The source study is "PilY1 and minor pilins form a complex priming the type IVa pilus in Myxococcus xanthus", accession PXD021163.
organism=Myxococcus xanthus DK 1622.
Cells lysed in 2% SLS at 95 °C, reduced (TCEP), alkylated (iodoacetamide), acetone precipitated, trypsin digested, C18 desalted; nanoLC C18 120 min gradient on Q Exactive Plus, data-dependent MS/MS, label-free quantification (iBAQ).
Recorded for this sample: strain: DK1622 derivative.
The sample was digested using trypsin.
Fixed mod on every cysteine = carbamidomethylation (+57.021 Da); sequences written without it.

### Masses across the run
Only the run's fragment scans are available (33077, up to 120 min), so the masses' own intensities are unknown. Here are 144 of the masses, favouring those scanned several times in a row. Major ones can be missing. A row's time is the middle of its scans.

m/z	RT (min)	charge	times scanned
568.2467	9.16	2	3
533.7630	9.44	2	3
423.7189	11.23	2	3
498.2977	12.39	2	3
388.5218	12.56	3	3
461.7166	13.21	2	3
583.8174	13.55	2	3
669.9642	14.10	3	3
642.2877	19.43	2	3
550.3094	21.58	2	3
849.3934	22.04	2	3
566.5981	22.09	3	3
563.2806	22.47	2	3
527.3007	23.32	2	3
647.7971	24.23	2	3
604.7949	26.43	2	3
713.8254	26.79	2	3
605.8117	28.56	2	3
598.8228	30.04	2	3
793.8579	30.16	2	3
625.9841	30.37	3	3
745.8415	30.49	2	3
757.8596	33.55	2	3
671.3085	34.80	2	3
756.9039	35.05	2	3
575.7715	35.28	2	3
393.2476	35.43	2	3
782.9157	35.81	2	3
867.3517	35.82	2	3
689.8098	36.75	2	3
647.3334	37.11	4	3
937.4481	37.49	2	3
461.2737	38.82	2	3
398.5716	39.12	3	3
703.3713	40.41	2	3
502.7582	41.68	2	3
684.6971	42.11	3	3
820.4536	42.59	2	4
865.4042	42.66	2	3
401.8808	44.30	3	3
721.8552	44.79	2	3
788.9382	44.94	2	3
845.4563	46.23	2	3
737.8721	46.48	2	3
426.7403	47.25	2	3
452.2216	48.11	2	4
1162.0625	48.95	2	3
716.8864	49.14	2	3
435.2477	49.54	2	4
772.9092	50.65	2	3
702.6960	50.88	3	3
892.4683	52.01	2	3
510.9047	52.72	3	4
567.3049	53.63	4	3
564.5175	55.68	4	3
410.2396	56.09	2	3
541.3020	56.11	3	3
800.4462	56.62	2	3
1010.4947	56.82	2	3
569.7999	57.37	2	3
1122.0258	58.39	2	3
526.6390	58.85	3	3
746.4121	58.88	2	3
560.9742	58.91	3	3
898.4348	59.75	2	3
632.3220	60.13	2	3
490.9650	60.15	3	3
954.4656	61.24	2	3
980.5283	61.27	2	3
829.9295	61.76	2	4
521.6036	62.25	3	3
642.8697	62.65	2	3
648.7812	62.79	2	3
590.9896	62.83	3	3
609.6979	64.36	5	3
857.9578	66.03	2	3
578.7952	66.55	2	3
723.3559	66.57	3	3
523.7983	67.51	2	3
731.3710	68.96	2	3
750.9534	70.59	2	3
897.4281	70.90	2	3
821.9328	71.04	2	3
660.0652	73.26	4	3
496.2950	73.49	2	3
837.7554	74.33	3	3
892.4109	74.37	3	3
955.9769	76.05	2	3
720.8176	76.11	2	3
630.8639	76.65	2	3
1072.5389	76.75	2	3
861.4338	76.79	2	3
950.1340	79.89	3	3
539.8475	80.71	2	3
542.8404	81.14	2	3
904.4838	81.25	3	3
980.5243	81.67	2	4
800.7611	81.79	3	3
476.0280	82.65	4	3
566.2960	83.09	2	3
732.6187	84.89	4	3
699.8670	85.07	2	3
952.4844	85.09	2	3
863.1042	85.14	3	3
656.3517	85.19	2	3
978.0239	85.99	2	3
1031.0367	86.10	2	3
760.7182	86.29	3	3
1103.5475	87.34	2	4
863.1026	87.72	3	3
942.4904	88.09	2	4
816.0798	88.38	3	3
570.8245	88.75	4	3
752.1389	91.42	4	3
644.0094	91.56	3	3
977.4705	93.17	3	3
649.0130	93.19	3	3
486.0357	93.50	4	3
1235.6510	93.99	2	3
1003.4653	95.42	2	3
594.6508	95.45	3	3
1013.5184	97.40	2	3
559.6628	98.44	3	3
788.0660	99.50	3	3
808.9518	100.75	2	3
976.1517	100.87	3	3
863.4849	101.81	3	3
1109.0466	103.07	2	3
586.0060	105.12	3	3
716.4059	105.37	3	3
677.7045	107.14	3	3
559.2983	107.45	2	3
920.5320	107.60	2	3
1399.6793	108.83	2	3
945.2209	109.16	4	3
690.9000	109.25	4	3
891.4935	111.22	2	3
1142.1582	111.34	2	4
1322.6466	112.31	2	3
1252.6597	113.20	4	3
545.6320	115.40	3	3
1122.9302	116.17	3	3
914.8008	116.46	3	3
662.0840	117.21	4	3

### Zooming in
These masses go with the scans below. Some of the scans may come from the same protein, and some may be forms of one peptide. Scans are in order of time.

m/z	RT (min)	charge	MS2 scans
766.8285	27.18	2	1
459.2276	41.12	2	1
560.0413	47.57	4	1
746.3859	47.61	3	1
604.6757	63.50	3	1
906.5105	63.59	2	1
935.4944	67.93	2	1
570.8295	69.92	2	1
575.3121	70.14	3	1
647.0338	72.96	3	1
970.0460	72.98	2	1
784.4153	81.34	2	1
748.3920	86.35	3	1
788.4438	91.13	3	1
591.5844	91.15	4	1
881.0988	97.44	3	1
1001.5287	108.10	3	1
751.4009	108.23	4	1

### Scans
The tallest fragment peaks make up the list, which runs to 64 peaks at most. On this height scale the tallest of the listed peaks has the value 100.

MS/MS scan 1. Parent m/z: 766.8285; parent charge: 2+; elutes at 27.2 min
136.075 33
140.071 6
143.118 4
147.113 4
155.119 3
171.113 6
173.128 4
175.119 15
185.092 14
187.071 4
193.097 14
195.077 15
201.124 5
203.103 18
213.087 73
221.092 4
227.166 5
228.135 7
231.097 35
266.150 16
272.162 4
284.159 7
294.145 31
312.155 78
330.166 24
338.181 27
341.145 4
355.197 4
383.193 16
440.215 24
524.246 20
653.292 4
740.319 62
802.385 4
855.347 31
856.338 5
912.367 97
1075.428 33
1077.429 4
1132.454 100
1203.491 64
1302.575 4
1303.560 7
Assigned peaks:
* 175.119 = y1
* 338.181 = y2
* 524.246 = y4
* 653.292 = y5
* 740.319 = y6
* 855.347 = y7
* 912.367 = y8
* 1075.428 = y9
* 1132.454 = y10
* 1203.491 = y11
* 231.097 = b2
* 330.166 = b3
* 213.087 = b2-18
* 312.155 = b3-18
* 383.193 = b4-18
* 440.215 = b5-18
* 203.103 = a2
* 143.118 = int. VA-28
* 171.113 = int. VA
* 173.128 = int. TV-28
* 187.071 = int. EG
* 193.097 = int. GY-28
* 201.124 = int. TV
* 221.092 = int. GY
* 228.135 = int. VAG
* 272.162 = int. TVA
* 136.075 = imm(Y)
Peptide: ETVAGYGDSEGEYR
Est. probability: 99%

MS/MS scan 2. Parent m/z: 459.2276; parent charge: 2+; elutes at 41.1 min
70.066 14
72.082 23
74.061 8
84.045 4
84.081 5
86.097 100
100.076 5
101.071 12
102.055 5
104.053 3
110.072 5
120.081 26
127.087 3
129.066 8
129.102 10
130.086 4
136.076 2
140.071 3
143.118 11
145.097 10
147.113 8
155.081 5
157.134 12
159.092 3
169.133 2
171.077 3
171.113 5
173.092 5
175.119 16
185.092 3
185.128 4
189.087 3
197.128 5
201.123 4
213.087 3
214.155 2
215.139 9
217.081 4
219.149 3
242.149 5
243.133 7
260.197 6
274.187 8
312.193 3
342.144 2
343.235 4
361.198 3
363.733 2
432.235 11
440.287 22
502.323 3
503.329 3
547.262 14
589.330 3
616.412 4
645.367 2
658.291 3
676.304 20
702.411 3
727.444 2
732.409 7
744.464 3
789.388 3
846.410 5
Assigned peaks:
* 175.119 = y1
* 361.198 = y2
* 432.235 = y3
* 547.262 = y4
* 676.304 = y5
* 789.388 = y6
* 846.410 = y7
* 129.066 = b2
* 242.149 = b3
* 658.291 = y5-18
* 101.071 = a2
* 214.155 = a3
* 143.118 = int. GL-28
* 171.113 = int. GL
* 215.139 = int. LE-28
* 243.133 = int. LE
* 84.045 = imm(E-18)
* 86.097 = imm(L/I)
* 102.055 = imm(E)
* 159.092 = imm(W)
Peptide: AGLEDAWR
Est. probability: 99%

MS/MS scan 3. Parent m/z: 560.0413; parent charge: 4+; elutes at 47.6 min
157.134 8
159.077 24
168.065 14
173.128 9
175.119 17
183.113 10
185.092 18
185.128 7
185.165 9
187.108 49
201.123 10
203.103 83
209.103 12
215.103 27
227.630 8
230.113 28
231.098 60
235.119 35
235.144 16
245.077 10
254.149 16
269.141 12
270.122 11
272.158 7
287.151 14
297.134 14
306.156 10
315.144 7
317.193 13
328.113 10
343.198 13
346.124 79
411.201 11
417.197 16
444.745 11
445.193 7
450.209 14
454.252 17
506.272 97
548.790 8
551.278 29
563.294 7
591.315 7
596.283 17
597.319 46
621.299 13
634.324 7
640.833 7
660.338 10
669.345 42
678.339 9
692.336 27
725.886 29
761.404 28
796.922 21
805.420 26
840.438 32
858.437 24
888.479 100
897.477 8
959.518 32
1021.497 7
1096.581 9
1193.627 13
Assigned peaks:
* 175.119 = y1
* 317.193 = y3
* 454.252 = y4
* 227.630 = y4(2+)
* 591.315 = y5
* 678.339 = y6
* 888.479 = y8
* 444.745 = y8(2+)
* 959.518 = y9
* 1096.581 = y10
* 548.790 = y10(2+)
* 1193.627 = y11
* 597.319 = y11(2+)
* 640.833 = y12(2+)
* 669.345 = y13(2+)
* 725.886 = y14(2+)
* 761.404 = y15(2+)
* 796.922 = y16(2+)
* 840.438 = y17(2+)
* 231.098 = b2
* 346.124 = b3
* 445.193 = b4
* 660.338 = y6-18
* 328.113 = b3-18
* 203.103 = a2
* 417.197 = a4
* 157.134 = int. AL-28
* 159.077 = int. SA
* 173.128 = int. LS-28
* 183.113 = int. LS-18
* 185.092 = int. SP
* 185.128 = int. AL
* 187.108 = int. DV-28
* 201.123 = int. LS
* 209.103 = int. HA
* 215.103 = int. DV
* 230.113 = int. SAA
* 235.119 = int. PH
* 245.077 = int. ED
* 254.149 = int. LSA-18
* 272.158 = int. LSA
* 306.156 = int. PHA
* 343.198 = int. LSAA
Peptide: TEDVLSAALGSPHAPLSHHAAR
Est. probability: 99%

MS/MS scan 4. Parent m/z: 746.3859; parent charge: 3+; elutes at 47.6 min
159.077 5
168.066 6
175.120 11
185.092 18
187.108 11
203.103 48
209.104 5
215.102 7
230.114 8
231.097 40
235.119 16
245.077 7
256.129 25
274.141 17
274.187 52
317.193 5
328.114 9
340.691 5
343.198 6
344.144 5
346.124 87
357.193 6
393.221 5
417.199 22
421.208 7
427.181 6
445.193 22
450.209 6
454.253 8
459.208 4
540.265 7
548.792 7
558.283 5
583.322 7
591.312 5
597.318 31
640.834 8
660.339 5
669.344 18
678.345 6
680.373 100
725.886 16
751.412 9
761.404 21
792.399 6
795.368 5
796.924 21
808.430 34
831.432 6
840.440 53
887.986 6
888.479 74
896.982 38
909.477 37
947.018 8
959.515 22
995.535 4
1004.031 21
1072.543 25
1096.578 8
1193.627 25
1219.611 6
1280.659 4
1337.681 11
Same neutral mass as scan 3, in a different charge state and at about the same time. Shared peaks include that scan's y11, y11(2+), y12(2+), y13(2+), y14(2+), y15(2+), y16(2+) and y17(2+).
Assigned peaks:
* 175.120 = y1
* 317.193 = y3
* 454.253 = y4
* 591.312 = y5
* 678.345 = y6
* 888.479 = y8
* 959.515 = y9
* 1096.578 = y10
* 548.792 = y10(2+)
* 1193.627 = y11
* 597.318 = y11(2+)
* 1280.659 = y12
* 640.834 = y12(2+)
* 1337.681 = y13
* 669.344 = y13(2+)
* 725.886 = y14(2+)
* 761.404 = y15(2+)
* 796.924 = y16(2+)
* 840.440 = y17(2+)
* 896.982 = y18(2+)
* 1004.031 = y20(2+)
* 231.097 = b2
* 346.124 = b3
* 445.193 = b4
* 660.339 = y6-18
* 831.432 = y17-18(2+)
* 328.114 = b3-18
* 427.181 = b4-18
* 540.265 = b5-18
* 203.103 = a2
* 417.199 = a4
* 159.077 = int. SA
* 185.092 = int. SP
* 187.108 = int. DV-28
* 209.104 = int. HA
* 215.102 = int. DV
* 230.114 = int. SAA
* 235.119 = int. PH
* 245.077 = int. ED
* 343.198 = int. LSAA
* 344.144 = int. EDV
Peptide: TEDVLSAALGSPHAPLSHHAAR
Est. probability: 99%
Probable second peptide in the scan: TTAFYTGAPPPDVR (2+), giving b3 274.141, y2 274.187, b4 421.208, y5 583.322, y6 680.373, y7 751.412, y8 808.430, y9 909.477, y10 1072.543, y11 1219.611

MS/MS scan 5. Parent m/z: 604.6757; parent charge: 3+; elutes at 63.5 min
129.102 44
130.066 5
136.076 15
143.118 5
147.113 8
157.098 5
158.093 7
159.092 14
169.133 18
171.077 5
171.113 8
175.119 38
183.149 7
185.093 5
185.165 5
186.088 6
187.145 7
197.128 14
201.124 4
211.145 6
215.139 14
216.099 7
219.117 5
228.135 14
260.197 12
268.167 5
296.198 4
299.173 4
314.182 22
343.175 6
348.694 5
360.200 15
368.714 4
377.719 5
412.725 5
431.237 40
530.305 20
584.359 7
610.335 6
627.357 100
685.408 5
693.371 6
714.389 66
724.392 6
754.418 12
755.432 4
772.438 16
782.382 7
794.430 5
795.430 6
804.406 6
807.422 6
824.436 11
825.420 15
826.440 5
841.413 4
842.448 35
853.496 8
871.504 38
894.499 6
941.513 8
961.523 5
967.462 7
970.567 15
Assigned peaks:
* 175.119 = y1
* 360.200 = y3
* 431.237 = y4
* 530.305 = y5
* 627.357 = y6
* 314.182 = y6(2+)
* 714.389 = y7
* 842.448 = y8
* 941.513 = y9
* 584.359 = b5
* 685.408 = b6
* 772.438 = b7
* 871.504 = b8
* 970.567 = b9
* 755.432 = b15(2+)
* 158.093 = y1-17
* 343.175 = y3-17
* 610.335 = y6-17
* 348.694 = y7-18(2+)
* 824.436 = y8-18
* 825.420 = y8-17
* 412.725 = y8-18(2+)
* 211.145 = b2-17
* 268.167 = b3-17
* 754.418 = b7-18
* 377.719 = b7-18(2+)
* 853.496 = b8-18
* 129.102 = int. VG-28
* 143.118 = int. VA-28
* 157.098 = int. VG
* 169.133 = int. PV-28
* 171.113 = int. VA
* 185.093 = int. SP
* 186.088 = int. GQ
* 187.145 = int. LT-28
* 197.128 = int. PV
* 215.139 = int. LT
* 216.099 = int. QS
* 228.135 = int. VQ
* 159.092 = imm(W)
Peptide: KVGWLTSVVQSPVAGQR
Est. probability: 99%

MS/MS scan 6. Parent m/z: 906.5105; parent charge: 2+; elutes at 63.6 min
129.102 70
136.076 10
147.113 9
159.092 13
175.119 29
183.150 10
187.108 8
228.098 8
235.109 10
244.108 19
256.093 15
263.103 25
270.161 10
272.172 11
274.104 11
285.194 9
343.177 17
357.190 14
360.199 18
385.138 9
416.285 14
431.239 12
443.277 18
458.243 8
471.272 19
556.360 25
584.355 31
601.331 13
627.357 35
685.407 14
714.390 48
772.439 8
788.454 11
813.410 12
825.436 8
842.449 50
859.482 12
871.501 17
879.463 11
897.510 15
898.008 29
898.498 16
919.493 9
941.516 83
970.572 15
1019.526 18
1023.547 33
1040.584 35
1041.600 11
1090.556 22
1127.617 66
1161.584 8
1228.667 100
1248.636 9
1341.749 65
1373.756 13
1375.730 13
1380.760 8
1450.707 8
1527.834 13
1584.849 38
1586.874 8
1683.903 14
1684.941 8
Same neutral mass as scan 5, in a different charge state and at about the same time. Recurring here: that scan's b9, y1, y3, y4, y6, y7, y8 and y9.
Assigned peaks:
* 175.119 = y1
* 360.199 = y3
* 431.239 = y4
* 627.357 = y6
* 714.390 = y7
* 842.449 = y8
* 941.516 = y9
* 1040.584 = y10
* 1127.617 = y11
* 1228.667 = y12
* 1341.749 = y13
* 1527.834 = y14
* 1584.849 = y15
* 285.194 = b3
* 471.272 = b4
* 584.355 = b5
* 685.407 = b6
* 772.439 = b7
* 871.501 = b8
* 970.572 = b9
* 443.277 = a4
* 556.360 = a5
* 897.510 = prec-18(2+)
* 187.108 = int. SV
* 244.108 = int. GW
* 343.177 = int. VGW
* 357.190 = int. GWL
* 458.243 = int. GWLT
* 159.092 = imm(W)
* 898.008 = prec-18(2+) isotope
Peptide: KVGWLTSVVQSPVAGQR
Est. probability: 99%

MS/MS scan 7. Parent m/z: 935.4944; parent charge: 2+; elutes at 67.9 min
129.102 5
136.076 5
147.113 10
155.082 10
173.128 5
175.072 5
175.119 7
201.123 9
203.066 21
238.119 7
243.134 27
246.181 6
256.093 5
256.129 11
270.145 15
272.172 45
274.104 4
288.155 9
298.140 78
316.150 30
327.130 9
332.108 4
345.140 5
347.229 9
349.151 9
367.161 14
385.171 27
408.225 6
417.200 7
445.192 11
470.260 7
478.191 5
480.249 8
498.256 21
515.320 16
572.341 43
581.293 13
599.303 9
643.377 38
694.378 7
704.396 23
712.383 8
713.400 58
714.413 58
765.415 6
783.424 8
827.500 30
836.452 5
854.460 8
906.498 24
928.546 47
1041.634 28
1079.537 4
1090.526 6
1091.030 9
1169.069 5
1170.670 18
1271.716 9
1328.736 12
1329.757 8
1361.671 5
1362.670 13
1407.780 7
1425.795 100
Assigned peaks:
* 147.113 = y1
* 246.181 = y2
* 347.229 = y3
* 515.320 = y5
* 572.341 = y6
* 643.377 = y7
* 714.413 = y8
* 827.500 = y9
* 928.546 = y10
* 1041.634 = y11
* 1170.670 = y12
* 1271.716 = y13
* 1328.736 = y14
* 1425.795 = y15
* 713.400 = y15(2+)
* 203.066 = b2
* 316.150 = b3
* 445.192 = b4
* 129.102 = y1-18
* 1407.780 = y15-18
* 704.396 = y15-18(2+)
* 298.140 = b3-18
* 175.072 = a2
* 288.155 = a3
* 417.200 = a4
* 155.082 = int. PG
* 173.128 = int. SL-28
* 201.123 = int. SL
* 238.119 = int. PGT-18
* 243.134 = int. LE
* 256.129 = int. PGT
* 270.145 = int. PAT
* 385.171 = int. EPGT
* 498.256 = int. PGTEL
* 599.303 = int. PGTELT
Peptide: DSLEPGTELTLAAGPATVK
Est. probability: 99%

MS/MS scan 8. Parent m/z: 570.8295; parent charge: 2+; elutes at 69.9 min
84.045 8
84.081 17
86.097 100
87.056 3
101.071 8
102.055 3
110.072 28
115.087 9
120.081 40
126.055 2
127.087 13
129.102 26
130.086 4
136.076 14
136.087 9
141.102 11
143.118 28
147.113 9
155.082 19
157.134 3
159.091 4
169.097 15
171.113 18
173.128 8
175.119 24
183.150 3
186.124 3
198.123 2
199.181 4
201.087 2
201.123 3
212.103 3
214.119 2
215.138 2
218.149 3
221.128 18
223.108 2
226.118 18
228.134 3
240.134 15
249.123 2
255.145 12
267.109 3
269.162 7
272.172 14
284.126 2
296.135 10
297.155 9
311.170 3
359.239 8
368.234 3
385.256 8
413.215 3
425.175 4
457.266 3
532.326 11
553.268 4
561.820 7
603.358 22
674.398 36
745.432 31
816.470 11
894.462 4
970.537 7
Assigned peaks:
* 175.119 = y1
* 272.172 = y2
* 385.256 = y3
* 532.326 = y4
* 603.358 = y5
* 674.398 = y6
* 745.432 = y7
* 816.470 = y8
* 457.266 = y9(2+)
* 970.537 = y10
* 171.113 = b2
* 228.134 = b3
* 255.145 = y2-17
* 143.118 = a2
* 561.820 = prec-18(2+)
* 127.087 = int. GP-28
* 141.102 = int. PA-28
* 155.082 = int. GP
* 169.097 = int. PA
* 214.119 = int. AAA
* 226.118 = int. GPA
* 240.134 = int. PAA
* 297.155 = int. GPAA
* 311.170 = int. PAAA
* 86.097 = imm(L/I)
* 120.081 = imm(F)
Peptide: GLGPAAAAFLPR
Est. probability: 99%

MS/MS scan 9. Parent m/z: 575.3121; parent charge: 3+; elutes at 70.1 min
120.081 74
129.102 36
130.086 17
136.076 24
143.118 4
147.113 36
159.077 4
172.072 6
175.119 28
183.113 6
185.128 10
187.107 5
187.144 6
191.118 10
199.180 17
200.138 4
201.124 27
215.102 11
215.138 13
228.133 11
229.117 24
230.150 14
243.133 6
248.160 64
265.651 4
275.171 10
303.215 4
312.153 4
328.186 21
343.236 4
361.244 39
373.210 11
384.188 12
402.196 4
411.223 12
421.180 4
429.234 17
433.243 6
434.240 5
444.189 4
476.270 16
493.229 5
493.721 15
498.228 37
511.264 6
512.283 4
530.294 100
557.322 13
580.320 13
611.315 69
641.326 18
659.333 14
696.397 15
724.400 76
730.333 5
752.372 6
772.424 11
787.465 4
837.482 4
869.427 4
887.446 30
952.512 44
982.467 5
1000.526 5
Assigned peaks:
* 147.113 = y1
* 275.171 = y3
* 433.243 = y5
* 530.294 = y6
* 265.651 = y6(2+)
* 659.333 = y7
* 772.424 = y8
* 887.446 = y9
* 1000.526 = y10
* 498.228 = b4
* 611.315 = b5
* 724.400 = b6
* 837.482 = b7
* 952.512 = b8
* 129.102 = y1-18
* 130.086 = y1-17
* 200.138 = y2-18
* 201.124 = y2-17
* 512.283 = y6-18
* 641.326 = y7-18
* 869.427 = y9-18
* 159.077 = int. GT
* 215.138 = int. LE-28
* 229.117 = int. DL
* 243.133 = int. LE
* 384.188 = int. PGTGA
Peptide: REPDLLLDLEPGTGAK
Est. probability: 99%

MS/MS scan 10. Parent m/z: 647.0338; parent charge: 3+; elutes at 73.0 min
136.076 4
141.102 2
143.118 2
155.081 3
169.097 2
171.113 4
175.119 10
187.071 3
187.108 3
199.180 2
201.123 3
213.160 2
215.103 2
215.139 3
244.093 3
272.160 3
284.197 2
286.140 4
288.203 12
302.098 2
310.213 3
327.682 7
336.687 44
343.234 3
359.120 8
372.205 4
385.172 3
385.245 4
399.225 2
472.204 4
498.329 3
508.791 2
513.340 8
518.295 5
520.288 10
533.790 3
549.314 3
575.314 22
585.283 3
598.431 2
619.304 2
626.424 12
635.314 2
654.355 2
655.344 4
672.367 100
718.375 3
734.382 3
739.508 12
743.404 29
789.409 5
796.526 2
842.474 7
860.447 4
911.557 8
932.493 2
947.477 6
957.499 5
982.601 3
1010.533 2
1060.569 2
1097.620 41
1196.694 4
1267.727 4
Assigned peaks:
* 175.119 = y1
* 288.203 = y2
* 518.295 = y4
* 575.314 = y5
* 672.367 = y6
* 336.687 = y6(2+)
* 743.404 = y7
* 372.205 = y7(2+)
* 842.474 = y8
* 957.499 = y9
* 343.234 = b3
* 513.340 = b5
* 626.424 = b6
* 739.508 = b7
* 796.526 = b8
* 911.557 = b9
* 982.601 = b10
* 1097.620 = b11
* 549.314 = b11(2+)
* 1196.694 = b12
* 1267.727 = b13
* 654.355 = y6-18
* 655.344 = y6-17
* 327.682 = y6-18(2+)
* 1010.533 = y10-18
* 598.431 = a6
* 141.102 = int. AP-28
* 143.118 = int. GL-28
* 155.081 = int. PG
* 169.097 = int. AP
* 171.113 = int. GL
* 187.071 = int. DA
* 187.108 = int. DV-28
* 215.103 = int. DV
* 215.139 = int. LT
* 244.093 = int. GDA
* 272.160 = int. LTG
* 284.197 = int. GLL
* 286.140 = int. LGD
* 302.098 = int. DAD
* 359.120 = int. GDAD
* 385.172 = int. PGTE
* 385.245 = int. LTGL
* 399.225 = int. LLGD
Peptide: KLTGLLLGDADVAPGTELR
Est. probability: 99%
Probable second peptide in the scan: FSLSAAVDESLR (2+), giving y5 619.304, y6 718.375, y7 789.409, y8 860.447, y9 947.477, y10 1060.569

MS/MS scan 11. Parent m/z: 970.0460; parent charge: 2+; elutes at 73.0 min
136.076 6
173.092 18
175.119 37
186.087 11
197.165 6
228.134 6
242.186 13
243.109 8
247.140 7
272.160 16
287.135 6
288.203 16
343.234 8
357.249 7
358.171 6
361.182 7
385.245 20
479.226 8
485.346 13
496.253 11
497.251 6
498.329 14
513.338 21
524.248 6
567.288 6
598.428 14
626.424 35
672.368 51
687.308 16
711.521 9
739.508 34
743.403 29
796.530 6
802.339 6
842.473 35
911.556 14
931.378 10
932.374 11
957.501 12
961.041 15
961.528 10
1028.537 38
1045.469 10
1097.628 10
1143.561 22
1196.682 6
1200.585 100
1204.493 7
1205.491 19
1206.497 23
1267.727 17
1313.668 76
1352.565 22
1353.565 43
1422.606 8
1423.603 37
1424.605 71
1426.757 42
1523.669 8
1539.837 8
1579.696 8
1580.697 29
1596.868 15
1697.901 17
Same neutral mass as scan 10, at another charge and at about the same time. The peaks in common include that scan's b12, b13, y1, y2, y6, y7, y8 and y9.
Assigned peaks:
* 175.119 = y1
* 288.203 = y2
* 672.368 = y6
* 743.403 = y7
* 842.473 = y8
* 957.501 = y9
* 1028.537 = y10
* 1143.561 = y11
* 1200.585 = y12
* 1313.668 = y13
* 1426.757 = y14
* 1539.837 = y15
* 1596.868 = y16
* 1697.901 = y17
* 242.186 = b2
* 343.234 = b3
* 513.338 = b5
* 626.424 = b6
* 739.508 = b7
* 796.530 = b8
* 911.556 = b9
* 1097.628 = b11
* 1196.682 = b12
* 1267.727 = b13
* 485.346 = a5
* 598.428 = a6
* 961.041 = prec-18(2+)
* 961.528 = prec-17(2+)
* 272.160 = int. LTG
* 385.245 = int. LTGL
Peptide: KLTGLLLGDADVAPGTELR
Est. probability: 99%

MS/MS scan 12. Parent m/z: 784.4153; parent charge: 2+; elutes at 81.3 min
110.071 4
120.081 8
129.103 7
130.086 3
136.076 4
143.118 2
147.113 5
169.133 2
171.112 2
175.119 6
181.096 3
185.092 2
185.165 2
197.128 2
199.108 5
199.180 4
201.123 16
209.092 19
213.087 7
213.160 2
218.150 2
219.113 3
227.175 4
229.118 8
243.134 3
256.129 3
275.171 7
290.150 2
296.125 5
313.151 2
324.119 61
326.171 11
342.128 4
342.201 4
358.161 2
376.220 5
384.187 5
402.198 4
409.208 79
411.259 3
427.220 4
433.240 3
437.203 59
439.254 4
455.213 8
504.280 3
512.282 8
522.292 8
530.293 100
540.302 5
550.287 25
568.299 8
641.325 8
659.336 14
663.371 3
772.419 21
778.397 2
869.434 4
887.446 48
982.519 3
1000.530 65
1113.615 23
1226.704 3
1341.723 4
Against scan 9, the neutral mass is about 156.10 Da lighter. The peaks in common include scan 9's y1, y3, y5, y6, y7, y8, y9 and y10. Shifted by that mass: that scan's b4 to 342.128 (b3 here), b5 to 455.213 (b4 here), b6 to 568.299 (b5 here).
Assigned peaks:
* 147.113 = y1
* 218.150 = y2
* 275.171 = y3
* 376.220 = y4
* 433.240 = y5
* 530.293 = y6
* 659.336 = y7
* 772.419 = y8
* 887.446 = y9
* 1000.530 = y10
* 1113.615 = y11
* 1226.704 = y12
* 1341.723 = y13
* 342.128 = b3
* 455.213 = b4
* 568.299 = b5
* 129.103 = y1-18
* 130.086 = y1-17
* 201.123 = y2-17
* 512.282 = y6-18
* 641.325 = y7-18
* 869.434 = y9-18
* 982.519 = y10-18
* 209.092 = b2-18
* 324.119 = b3-18
* 437.203 = b4-18
* 550.287 = b5-18
* 663.371 = b6-18
* 778.397 = b7-18
* 199.108 = a2
* 427.220 = a4
* 540.302 = a5
* 185.092 = int. PD-28
* 199.180 = int. LL-28
* 213.087 = int. PD
* 227.175 = int. LL
* 229.118 = int. DL
* 243.134 = int. LE
* 256.129 = int. PGT
* 313.151 = int. PGTG
* 326.171 = int. PDL
* 342.201 = int. DLL
* 358.161 = int. DLE
* 384.187 = int. PGTGA
* 439.254 = int. PDLL
Peptide: EPDLLLDLEPGTGAK
Est. probability: 99%

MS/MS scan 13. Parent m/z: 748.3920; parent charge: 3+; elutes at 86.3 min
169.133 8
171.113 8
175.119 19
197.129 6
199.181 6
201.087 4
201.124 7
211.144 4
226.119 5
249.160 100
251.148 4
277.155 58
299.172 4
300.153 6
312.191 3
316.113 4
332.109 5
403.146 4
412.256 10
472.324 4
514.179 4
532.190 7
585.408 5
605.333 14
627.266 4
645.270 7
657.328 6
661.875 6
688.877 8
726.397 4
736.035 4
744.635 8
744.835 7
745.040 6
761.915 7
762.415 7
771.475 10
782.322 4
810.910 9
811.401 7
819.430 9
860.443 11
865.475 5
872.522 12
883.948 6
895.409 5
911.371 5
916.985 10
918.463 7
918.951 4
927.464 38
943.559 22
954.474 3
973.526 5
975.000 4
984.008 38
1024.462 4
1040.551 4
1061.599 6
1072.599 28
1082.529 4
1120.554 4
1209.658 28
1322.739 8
Assigned peaks:
* 175.119 = y1
* 472.324 = y4
* 585.408 = y5
* 771.475 = y7
* 872.522 = y8
* 943.559 = y9
* 1072.599 = y10
* 1209.658 = y11
* 605.333 = y11(2+)
* 1322.739 = y12
* 661.875 = y12(2+)
* 726.397 = y13(2+)
* 761.915 = y14(2+)
* 819.430 = y15(2+)
* 883.948 = y16(2+)
* 927.464 = y17(2+)
* 984.008 = y18(2+)
* 1040.551 = y19(2+)
* 277.155 = b2
* 810.910 = y15-17(2+)
* 918.463 = y17-18(2+)
* 918.951 = y17-17(2+)
* 975.000 = y18-18(2+)
* 249.160 = a2
* 201.087 = int. AE
* 201.124 = int. IS
* 251.148 = int. LH
* 300.153 = int. GEL
* 316.113 = int. EDA
* 332.109 = int. SED
* 403.146 = int. SEDA
* 762.415 = y14(2+) isotope
Peptide: YLISEDAELHEATGELALLR
Est. probability: 99%

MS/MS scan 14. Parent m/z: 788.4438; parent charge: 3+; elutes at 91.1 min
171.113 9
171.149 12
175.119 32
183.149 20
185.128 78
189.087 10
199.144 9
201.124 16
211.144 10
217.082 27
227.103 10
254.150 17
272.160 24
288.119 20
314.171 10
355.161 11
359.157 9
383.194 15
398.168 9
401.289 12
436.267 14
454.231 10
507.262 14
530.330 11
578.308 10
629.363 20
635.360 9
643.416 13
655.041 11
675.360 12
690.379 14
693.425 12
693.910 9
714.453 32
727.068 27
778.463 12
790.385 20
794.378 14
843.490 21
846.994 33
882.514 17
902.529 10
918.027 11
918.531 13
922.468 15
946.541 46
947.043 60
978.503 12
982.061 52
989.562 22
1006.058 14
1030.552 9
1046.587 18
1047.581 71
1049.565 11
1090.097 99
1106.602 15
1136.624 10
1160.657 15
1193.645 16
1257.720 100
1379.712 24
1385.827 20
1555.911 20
Assigned peaks:
* 175.119 = y1
* 401.289 = y3
* 530.330 = y4
* 643.416 = y5
* 714.453 = y6
* 843.490 = y7
* 1047.581 = y9
* 1160.657 = y10
* 1257.720 = y11
* 629.363 = y11(2+)
* 1385.827 = y12
* 1555.911 = y14
* 778.463 = y14(2+)
* 846.994 = y15(2+)
* 882.514 = y16(2+)
* 918.027 = y17(2+)
* 946.541 = y18(2+)
* 982.061 = y19(2+)
* 1046.587 = y20(2+)
* 1090.097 = y21(2+)
* 727.068 = y21(3+)
* 185.128 = b2
* 272.160 = b3
* 978.503 = b11
* 1106.602 = b12
* 1030.552 = y9-17
* 254.150 = b3-18
* 383.194 = b4-18
* 454.231 = b5-18
* 790.385 = b9-18
* 171.113 = int. GL
* 183.149 = int. PL-28
* 189.087 = int. SE-28
* 201.124 = int. LS
* 211.144 = int. PL
* 217.082 = int. SE
* 288.119 = int. SEA
* 314.171 = int. EAL
* 436.267 = int. HGLK
* 918.531 = y17(2+) isotope
* 947.043 = y18(2+) isotope
Peptide: ALSEAGAAHGLKPLGFEALELLR
Est. probability: 99%

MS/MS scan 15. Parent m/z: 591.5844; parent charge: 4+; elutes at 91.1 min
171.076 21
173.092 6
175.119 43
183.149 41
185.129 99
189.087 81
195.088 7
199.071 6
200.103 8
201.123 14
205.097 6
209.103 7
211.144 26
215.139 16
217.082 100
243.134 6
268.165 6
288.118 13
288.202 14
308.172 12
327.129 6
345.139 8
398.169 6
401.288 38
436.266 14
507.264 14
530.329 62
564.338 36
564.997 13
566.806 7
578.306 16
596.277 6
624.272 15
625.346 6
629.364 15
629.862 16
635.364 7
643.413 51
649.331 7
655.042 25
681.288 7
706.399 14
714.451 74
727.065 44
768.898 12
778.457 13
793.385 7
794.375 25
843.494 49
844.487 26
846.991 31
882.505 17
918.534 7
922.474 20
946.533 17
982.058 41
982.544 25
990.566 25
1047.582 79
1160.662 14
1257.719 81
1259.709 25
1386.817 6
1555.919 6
Same neutral mass as scan 14, in a different charge state and at about the same time. Recurring here: scan 14's y11(2+), y14, y14(2+), y15(2+), y16(2+), y18(2+), y19(2+) and y21(3+).
Assigned peaks:
* 175.119 = y1
* 288.202 = y2
* 401.288 = y3
* 530.329 = y4
* 643.413 = y5
* 714.451 = y6
* 843.494 = y7
* 990.566 = y8
* 1047.582 = y9
* 1160.662 = y10
* 1257.719 = y11
* 629.364 = y11(2+)
* 1555.919 = y14
* 778.457 = y14(2+)
* 846.991 = y15(2+)
* 564.997 = y15(3+)
* 882.505 = y16(2+)
* 946.533 = y18(2+)
* 982.058 = y19(2+)
* 655.042 = y19(3+)
* 727.065 = y21(3+)
* 185.129 = b2
* 183.149 = int. PL-28
* 189.087 = int. SE-28
* 195.088 = int. HG
* 199.071 = int. SE-18
* 200.103 = int. AGA
* 201.123 = int. LS
* 205.097 = int. GF
* 209.103 = int. AH
* 211.144 = int. PL
* 215.139 = int. LE-28
* 217.082 = int. SE
* 243.134 = int. LE
* 268.165 = int. PLG
* 288.118 = int. SEA
* 308.172 = int. HGL
* 345.139 = int. SEAG
* 436.266 = int. HGLK
* 629.862 = y11(2+) isotope
Peptide: ALSEAGAAHGLKPLGFEALELLR
Est. probability: 99%

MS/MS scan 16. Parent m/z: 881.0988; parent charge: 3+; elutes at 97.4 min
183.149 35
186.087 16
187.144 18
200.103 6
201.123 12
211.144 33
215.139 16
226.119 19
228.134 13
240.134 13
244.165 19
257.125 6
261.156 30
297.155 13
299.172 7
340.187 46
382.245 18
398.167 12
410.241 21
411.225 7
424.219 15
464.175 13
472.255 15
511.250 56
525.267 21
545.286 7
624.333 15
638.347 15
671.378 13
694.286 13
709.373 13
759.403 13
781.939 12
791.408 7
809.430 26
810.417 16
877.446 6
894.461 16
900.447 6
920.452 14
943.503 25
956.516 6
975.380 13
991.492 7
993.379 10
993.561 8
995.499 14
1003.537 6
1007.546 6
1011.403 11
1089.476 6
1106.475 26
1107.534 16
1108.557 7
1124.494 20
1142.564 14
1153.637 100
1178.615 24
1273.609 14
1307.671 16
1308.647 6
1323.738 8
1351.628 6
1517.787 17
Assigned peaks:
* 261.156 = y2
* 424.219 = y3
* 511.250 = y4
* 624.333 = y5
* 1178.615 = y11
* 1307.671 = y12
* 1517.787 = y14
* 759.403 = y14(2+)
* 464.175 = b4
* 694.286 = b6
* 1011.403 = b9
* 1124.494 = b10
* 791.408 = y7-18
* 545.286 = y10-18(2+)
* 1106.475 = b10-18
* 257.125 = int. ANA
* 299.172 = int. ANL
* 340.187 = int. PLE
* 411.225 = int. PLEA
* 525.267 = int. PLEAN
* 638.347 = int. PLEANL
Peptide: YGQDMVDTTIPLEANLANAISYNK
Est. probability: 90%

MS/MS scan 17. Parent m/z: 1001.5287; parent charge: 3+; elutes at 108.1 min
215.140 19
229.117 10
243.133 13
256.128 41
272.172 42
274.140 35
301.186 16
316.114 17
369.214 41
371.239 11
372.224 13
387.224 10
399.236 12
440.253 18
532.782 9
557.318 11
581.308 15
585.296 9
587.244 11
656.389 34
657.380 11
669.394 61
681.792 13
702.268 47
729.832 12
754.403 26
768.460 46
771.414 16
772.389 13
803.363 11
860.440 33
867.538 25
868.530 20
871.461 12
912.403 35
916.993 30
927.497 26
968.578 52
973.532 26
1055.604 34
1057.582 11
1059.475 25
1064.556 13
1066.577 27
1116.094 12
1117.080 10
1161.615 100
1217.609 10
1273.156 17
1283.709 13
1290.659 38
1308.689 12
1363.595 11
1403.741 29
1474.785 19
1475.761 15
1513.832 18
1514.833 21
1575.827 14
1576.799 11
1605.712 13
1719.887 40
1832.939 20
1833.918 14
Assigned peaks:
* 272.172 = y2
* 371.239 = y3
* 557.318 = y4
* 656.389 = y5
* 771.414 = y6
* 927.497 = y8
* 1064.556 = y9
* 532.782 = y9(2+)
* 1161.615 = y10
* 581.308 = y10(2+)
* 1290.659 = y11
* 1403.741 = y12
* 1474.785 = y13
* 1575.827 = y14
* 1719.887 = y16
* 860.440 = y16(2+)
* 1832.939 = y17
* 916.993 = y17(2+)
* 973.532 = y18(2+)
* 1066.577 = y19(2+)
* 1116.094 = y20(2+)
* 1273.156 = y23(2+)
* 1308.689 = y24(2+)
* 274.140 = b3
* 387.224 = b4
* 772.389 = b8
* 871.461 = b9
* 1283.709 = b12
* 754.403 = y6-17
* 1057.582 = y19-18(2+)
* 256.128 = b3-18
* 369.214 = b4-18
* 440.253 = b5-18
* 215.140 = int. TL
* 229.117 = int. EV
* 243.133 = int. IE
* 399.236 = int. VWL
Peptide: TATLAGQEVWLLGSTAIEPHGVDVWVPR
Est. probability: 99%

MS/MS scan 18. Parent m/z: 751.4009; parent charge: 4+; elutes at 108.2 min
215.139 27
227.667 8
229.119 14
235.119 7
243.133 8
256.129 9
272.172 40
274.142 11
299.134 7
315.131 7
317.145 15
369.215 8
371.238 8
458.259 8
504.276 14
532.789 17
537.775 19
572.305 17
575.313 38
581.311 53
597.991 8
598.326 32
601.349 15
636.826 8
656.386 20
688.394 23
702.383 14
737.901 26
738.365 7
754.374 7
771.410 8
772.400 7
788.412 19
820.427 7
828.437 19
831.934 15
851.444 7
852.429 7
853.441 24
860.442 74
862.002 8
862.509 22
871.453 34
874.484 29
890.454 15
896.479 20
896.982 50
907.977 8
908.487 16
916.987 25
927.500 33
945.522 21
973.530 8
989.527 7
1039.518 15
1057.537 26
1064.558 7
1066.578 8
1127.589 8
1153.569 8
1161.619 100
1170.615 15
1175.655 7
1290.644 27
Same neutral mass as scan 17, at another charge and at about the same time. The peaks in common include scan 17's y9(2+), y10, y10(2+), y11, y16(2+), y17(2+), y18(2+) and y19(2+).
Assigned peaks:
* 272.172 = y2
* 371.238 = y3
* 656.386 = y5
* 771.410 = y6
* 927.500 = y8
* 1064.558 = y9
* 532.789 = y9(2+)
* 1161.619 = y10
* 581.311 = y10(2+)
* 1290.644 = y11
* 702.383 = y12(2+)
* 737.901 = y13(2+)
* 788.412 = y14(2+)
* 831.934 = y15(2+)
* 860.442 = y16(2+)
* 916.987 = y17(2+)
* 973.530 = y18(2+)
* 1066.578 = y19(2+)
* 274.142 = b3
* 458.259 = b5
* 871.453 = b9
* 1057.537 = b10
* 1170.615 = b11
* 572.305 = y10-18(2+)
* 636.826 = y11-18(2+)
* 851.444 = y16-18(2+)
* 907.977 = y17-18(2+)
* 908.487 = y17-17(2+)
* 256.129 = b3-18
* 369.215 = b4-18
* 754.374 = b8-18
* 853.441 = b9-18
* 1039.518 = b10-18
* 1153.569 = b11-17
* 215.139 = int. TL
* 229.119 = int. EV
* 235.119 = int. PH
* 243.133 = int. IE
* 315.131 = int. GQE
* 317.145 = int. GSTA
Peptide: TATLAGQEVWLLGSTAIEPHGVDVWVPR
Est. probability: 99%

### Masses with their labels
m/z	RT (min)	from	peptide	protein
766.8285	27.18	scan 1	ETVAGYGDSEGEYR	gcvT
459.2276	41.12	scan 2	AGLEDAWR	gcvT
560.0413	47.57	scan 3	TEDVLSAALGSPHAPLSHHAAR	gcvT
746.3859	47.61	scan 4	TEDVLSAALGSPHAPLSHHAAR	gcvT
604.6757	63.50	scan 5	KVGWLTSVVQSPVAGQR	gcvT
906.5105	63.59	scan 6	KVGWLTSVVQSPVAGQR	gcvT
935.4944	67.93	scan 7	DSLEPGTELTLAAGPATVK	gcvT
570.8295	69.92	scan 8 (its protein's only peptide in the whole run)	GLGPAAAAFLPR	Cytochrome c family protein/iron permease, FTR1 family (Q1CZU0) (rests on one peptide)
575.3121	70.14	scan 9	REPDLLLDLEPGTGAK	gcvT
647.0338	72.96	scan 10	KLTGLLLGDADVAPGTELR	gcvT
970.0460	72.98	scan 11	KLTGLLLGDADVAPGTELR	gcvT
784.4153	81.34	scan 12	EPDLLLDLEPGTGAK	gcvT
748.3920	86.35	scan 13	YLISEDAELHEATGELALLR	gcvT
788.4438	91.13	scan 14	ALSEAGAAHGLKPLGFEALELLR	gcvT
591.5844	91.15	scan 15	ALSEAGAAHGLKPLGFEALELLR	gcvT
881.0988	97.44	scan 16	YGQDMVDTTIPLEANLANAISYNK	gcvT
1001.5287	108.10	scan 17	TATLAGQEVWLLGSTAIEPHGVDVWVPR	gcvT
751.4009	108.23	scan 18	TATLAGQEVWLLGSTAIEPHGVDVWVPR	gcvT

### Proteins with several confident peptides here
- Scans 1, 2, 3, 4, 5, 6, 7, 9, 10, 11, 12, 13, 14, 15, 16, 17 and 18: 12 peptides of Glycine cleavage system T protein (gcvT, Q1CYQ7). These scans cover residues 24-37, 102-117, 125-144, 150-230, 238-261, 282-300, 305-321 and 330-348 of its 356 residues.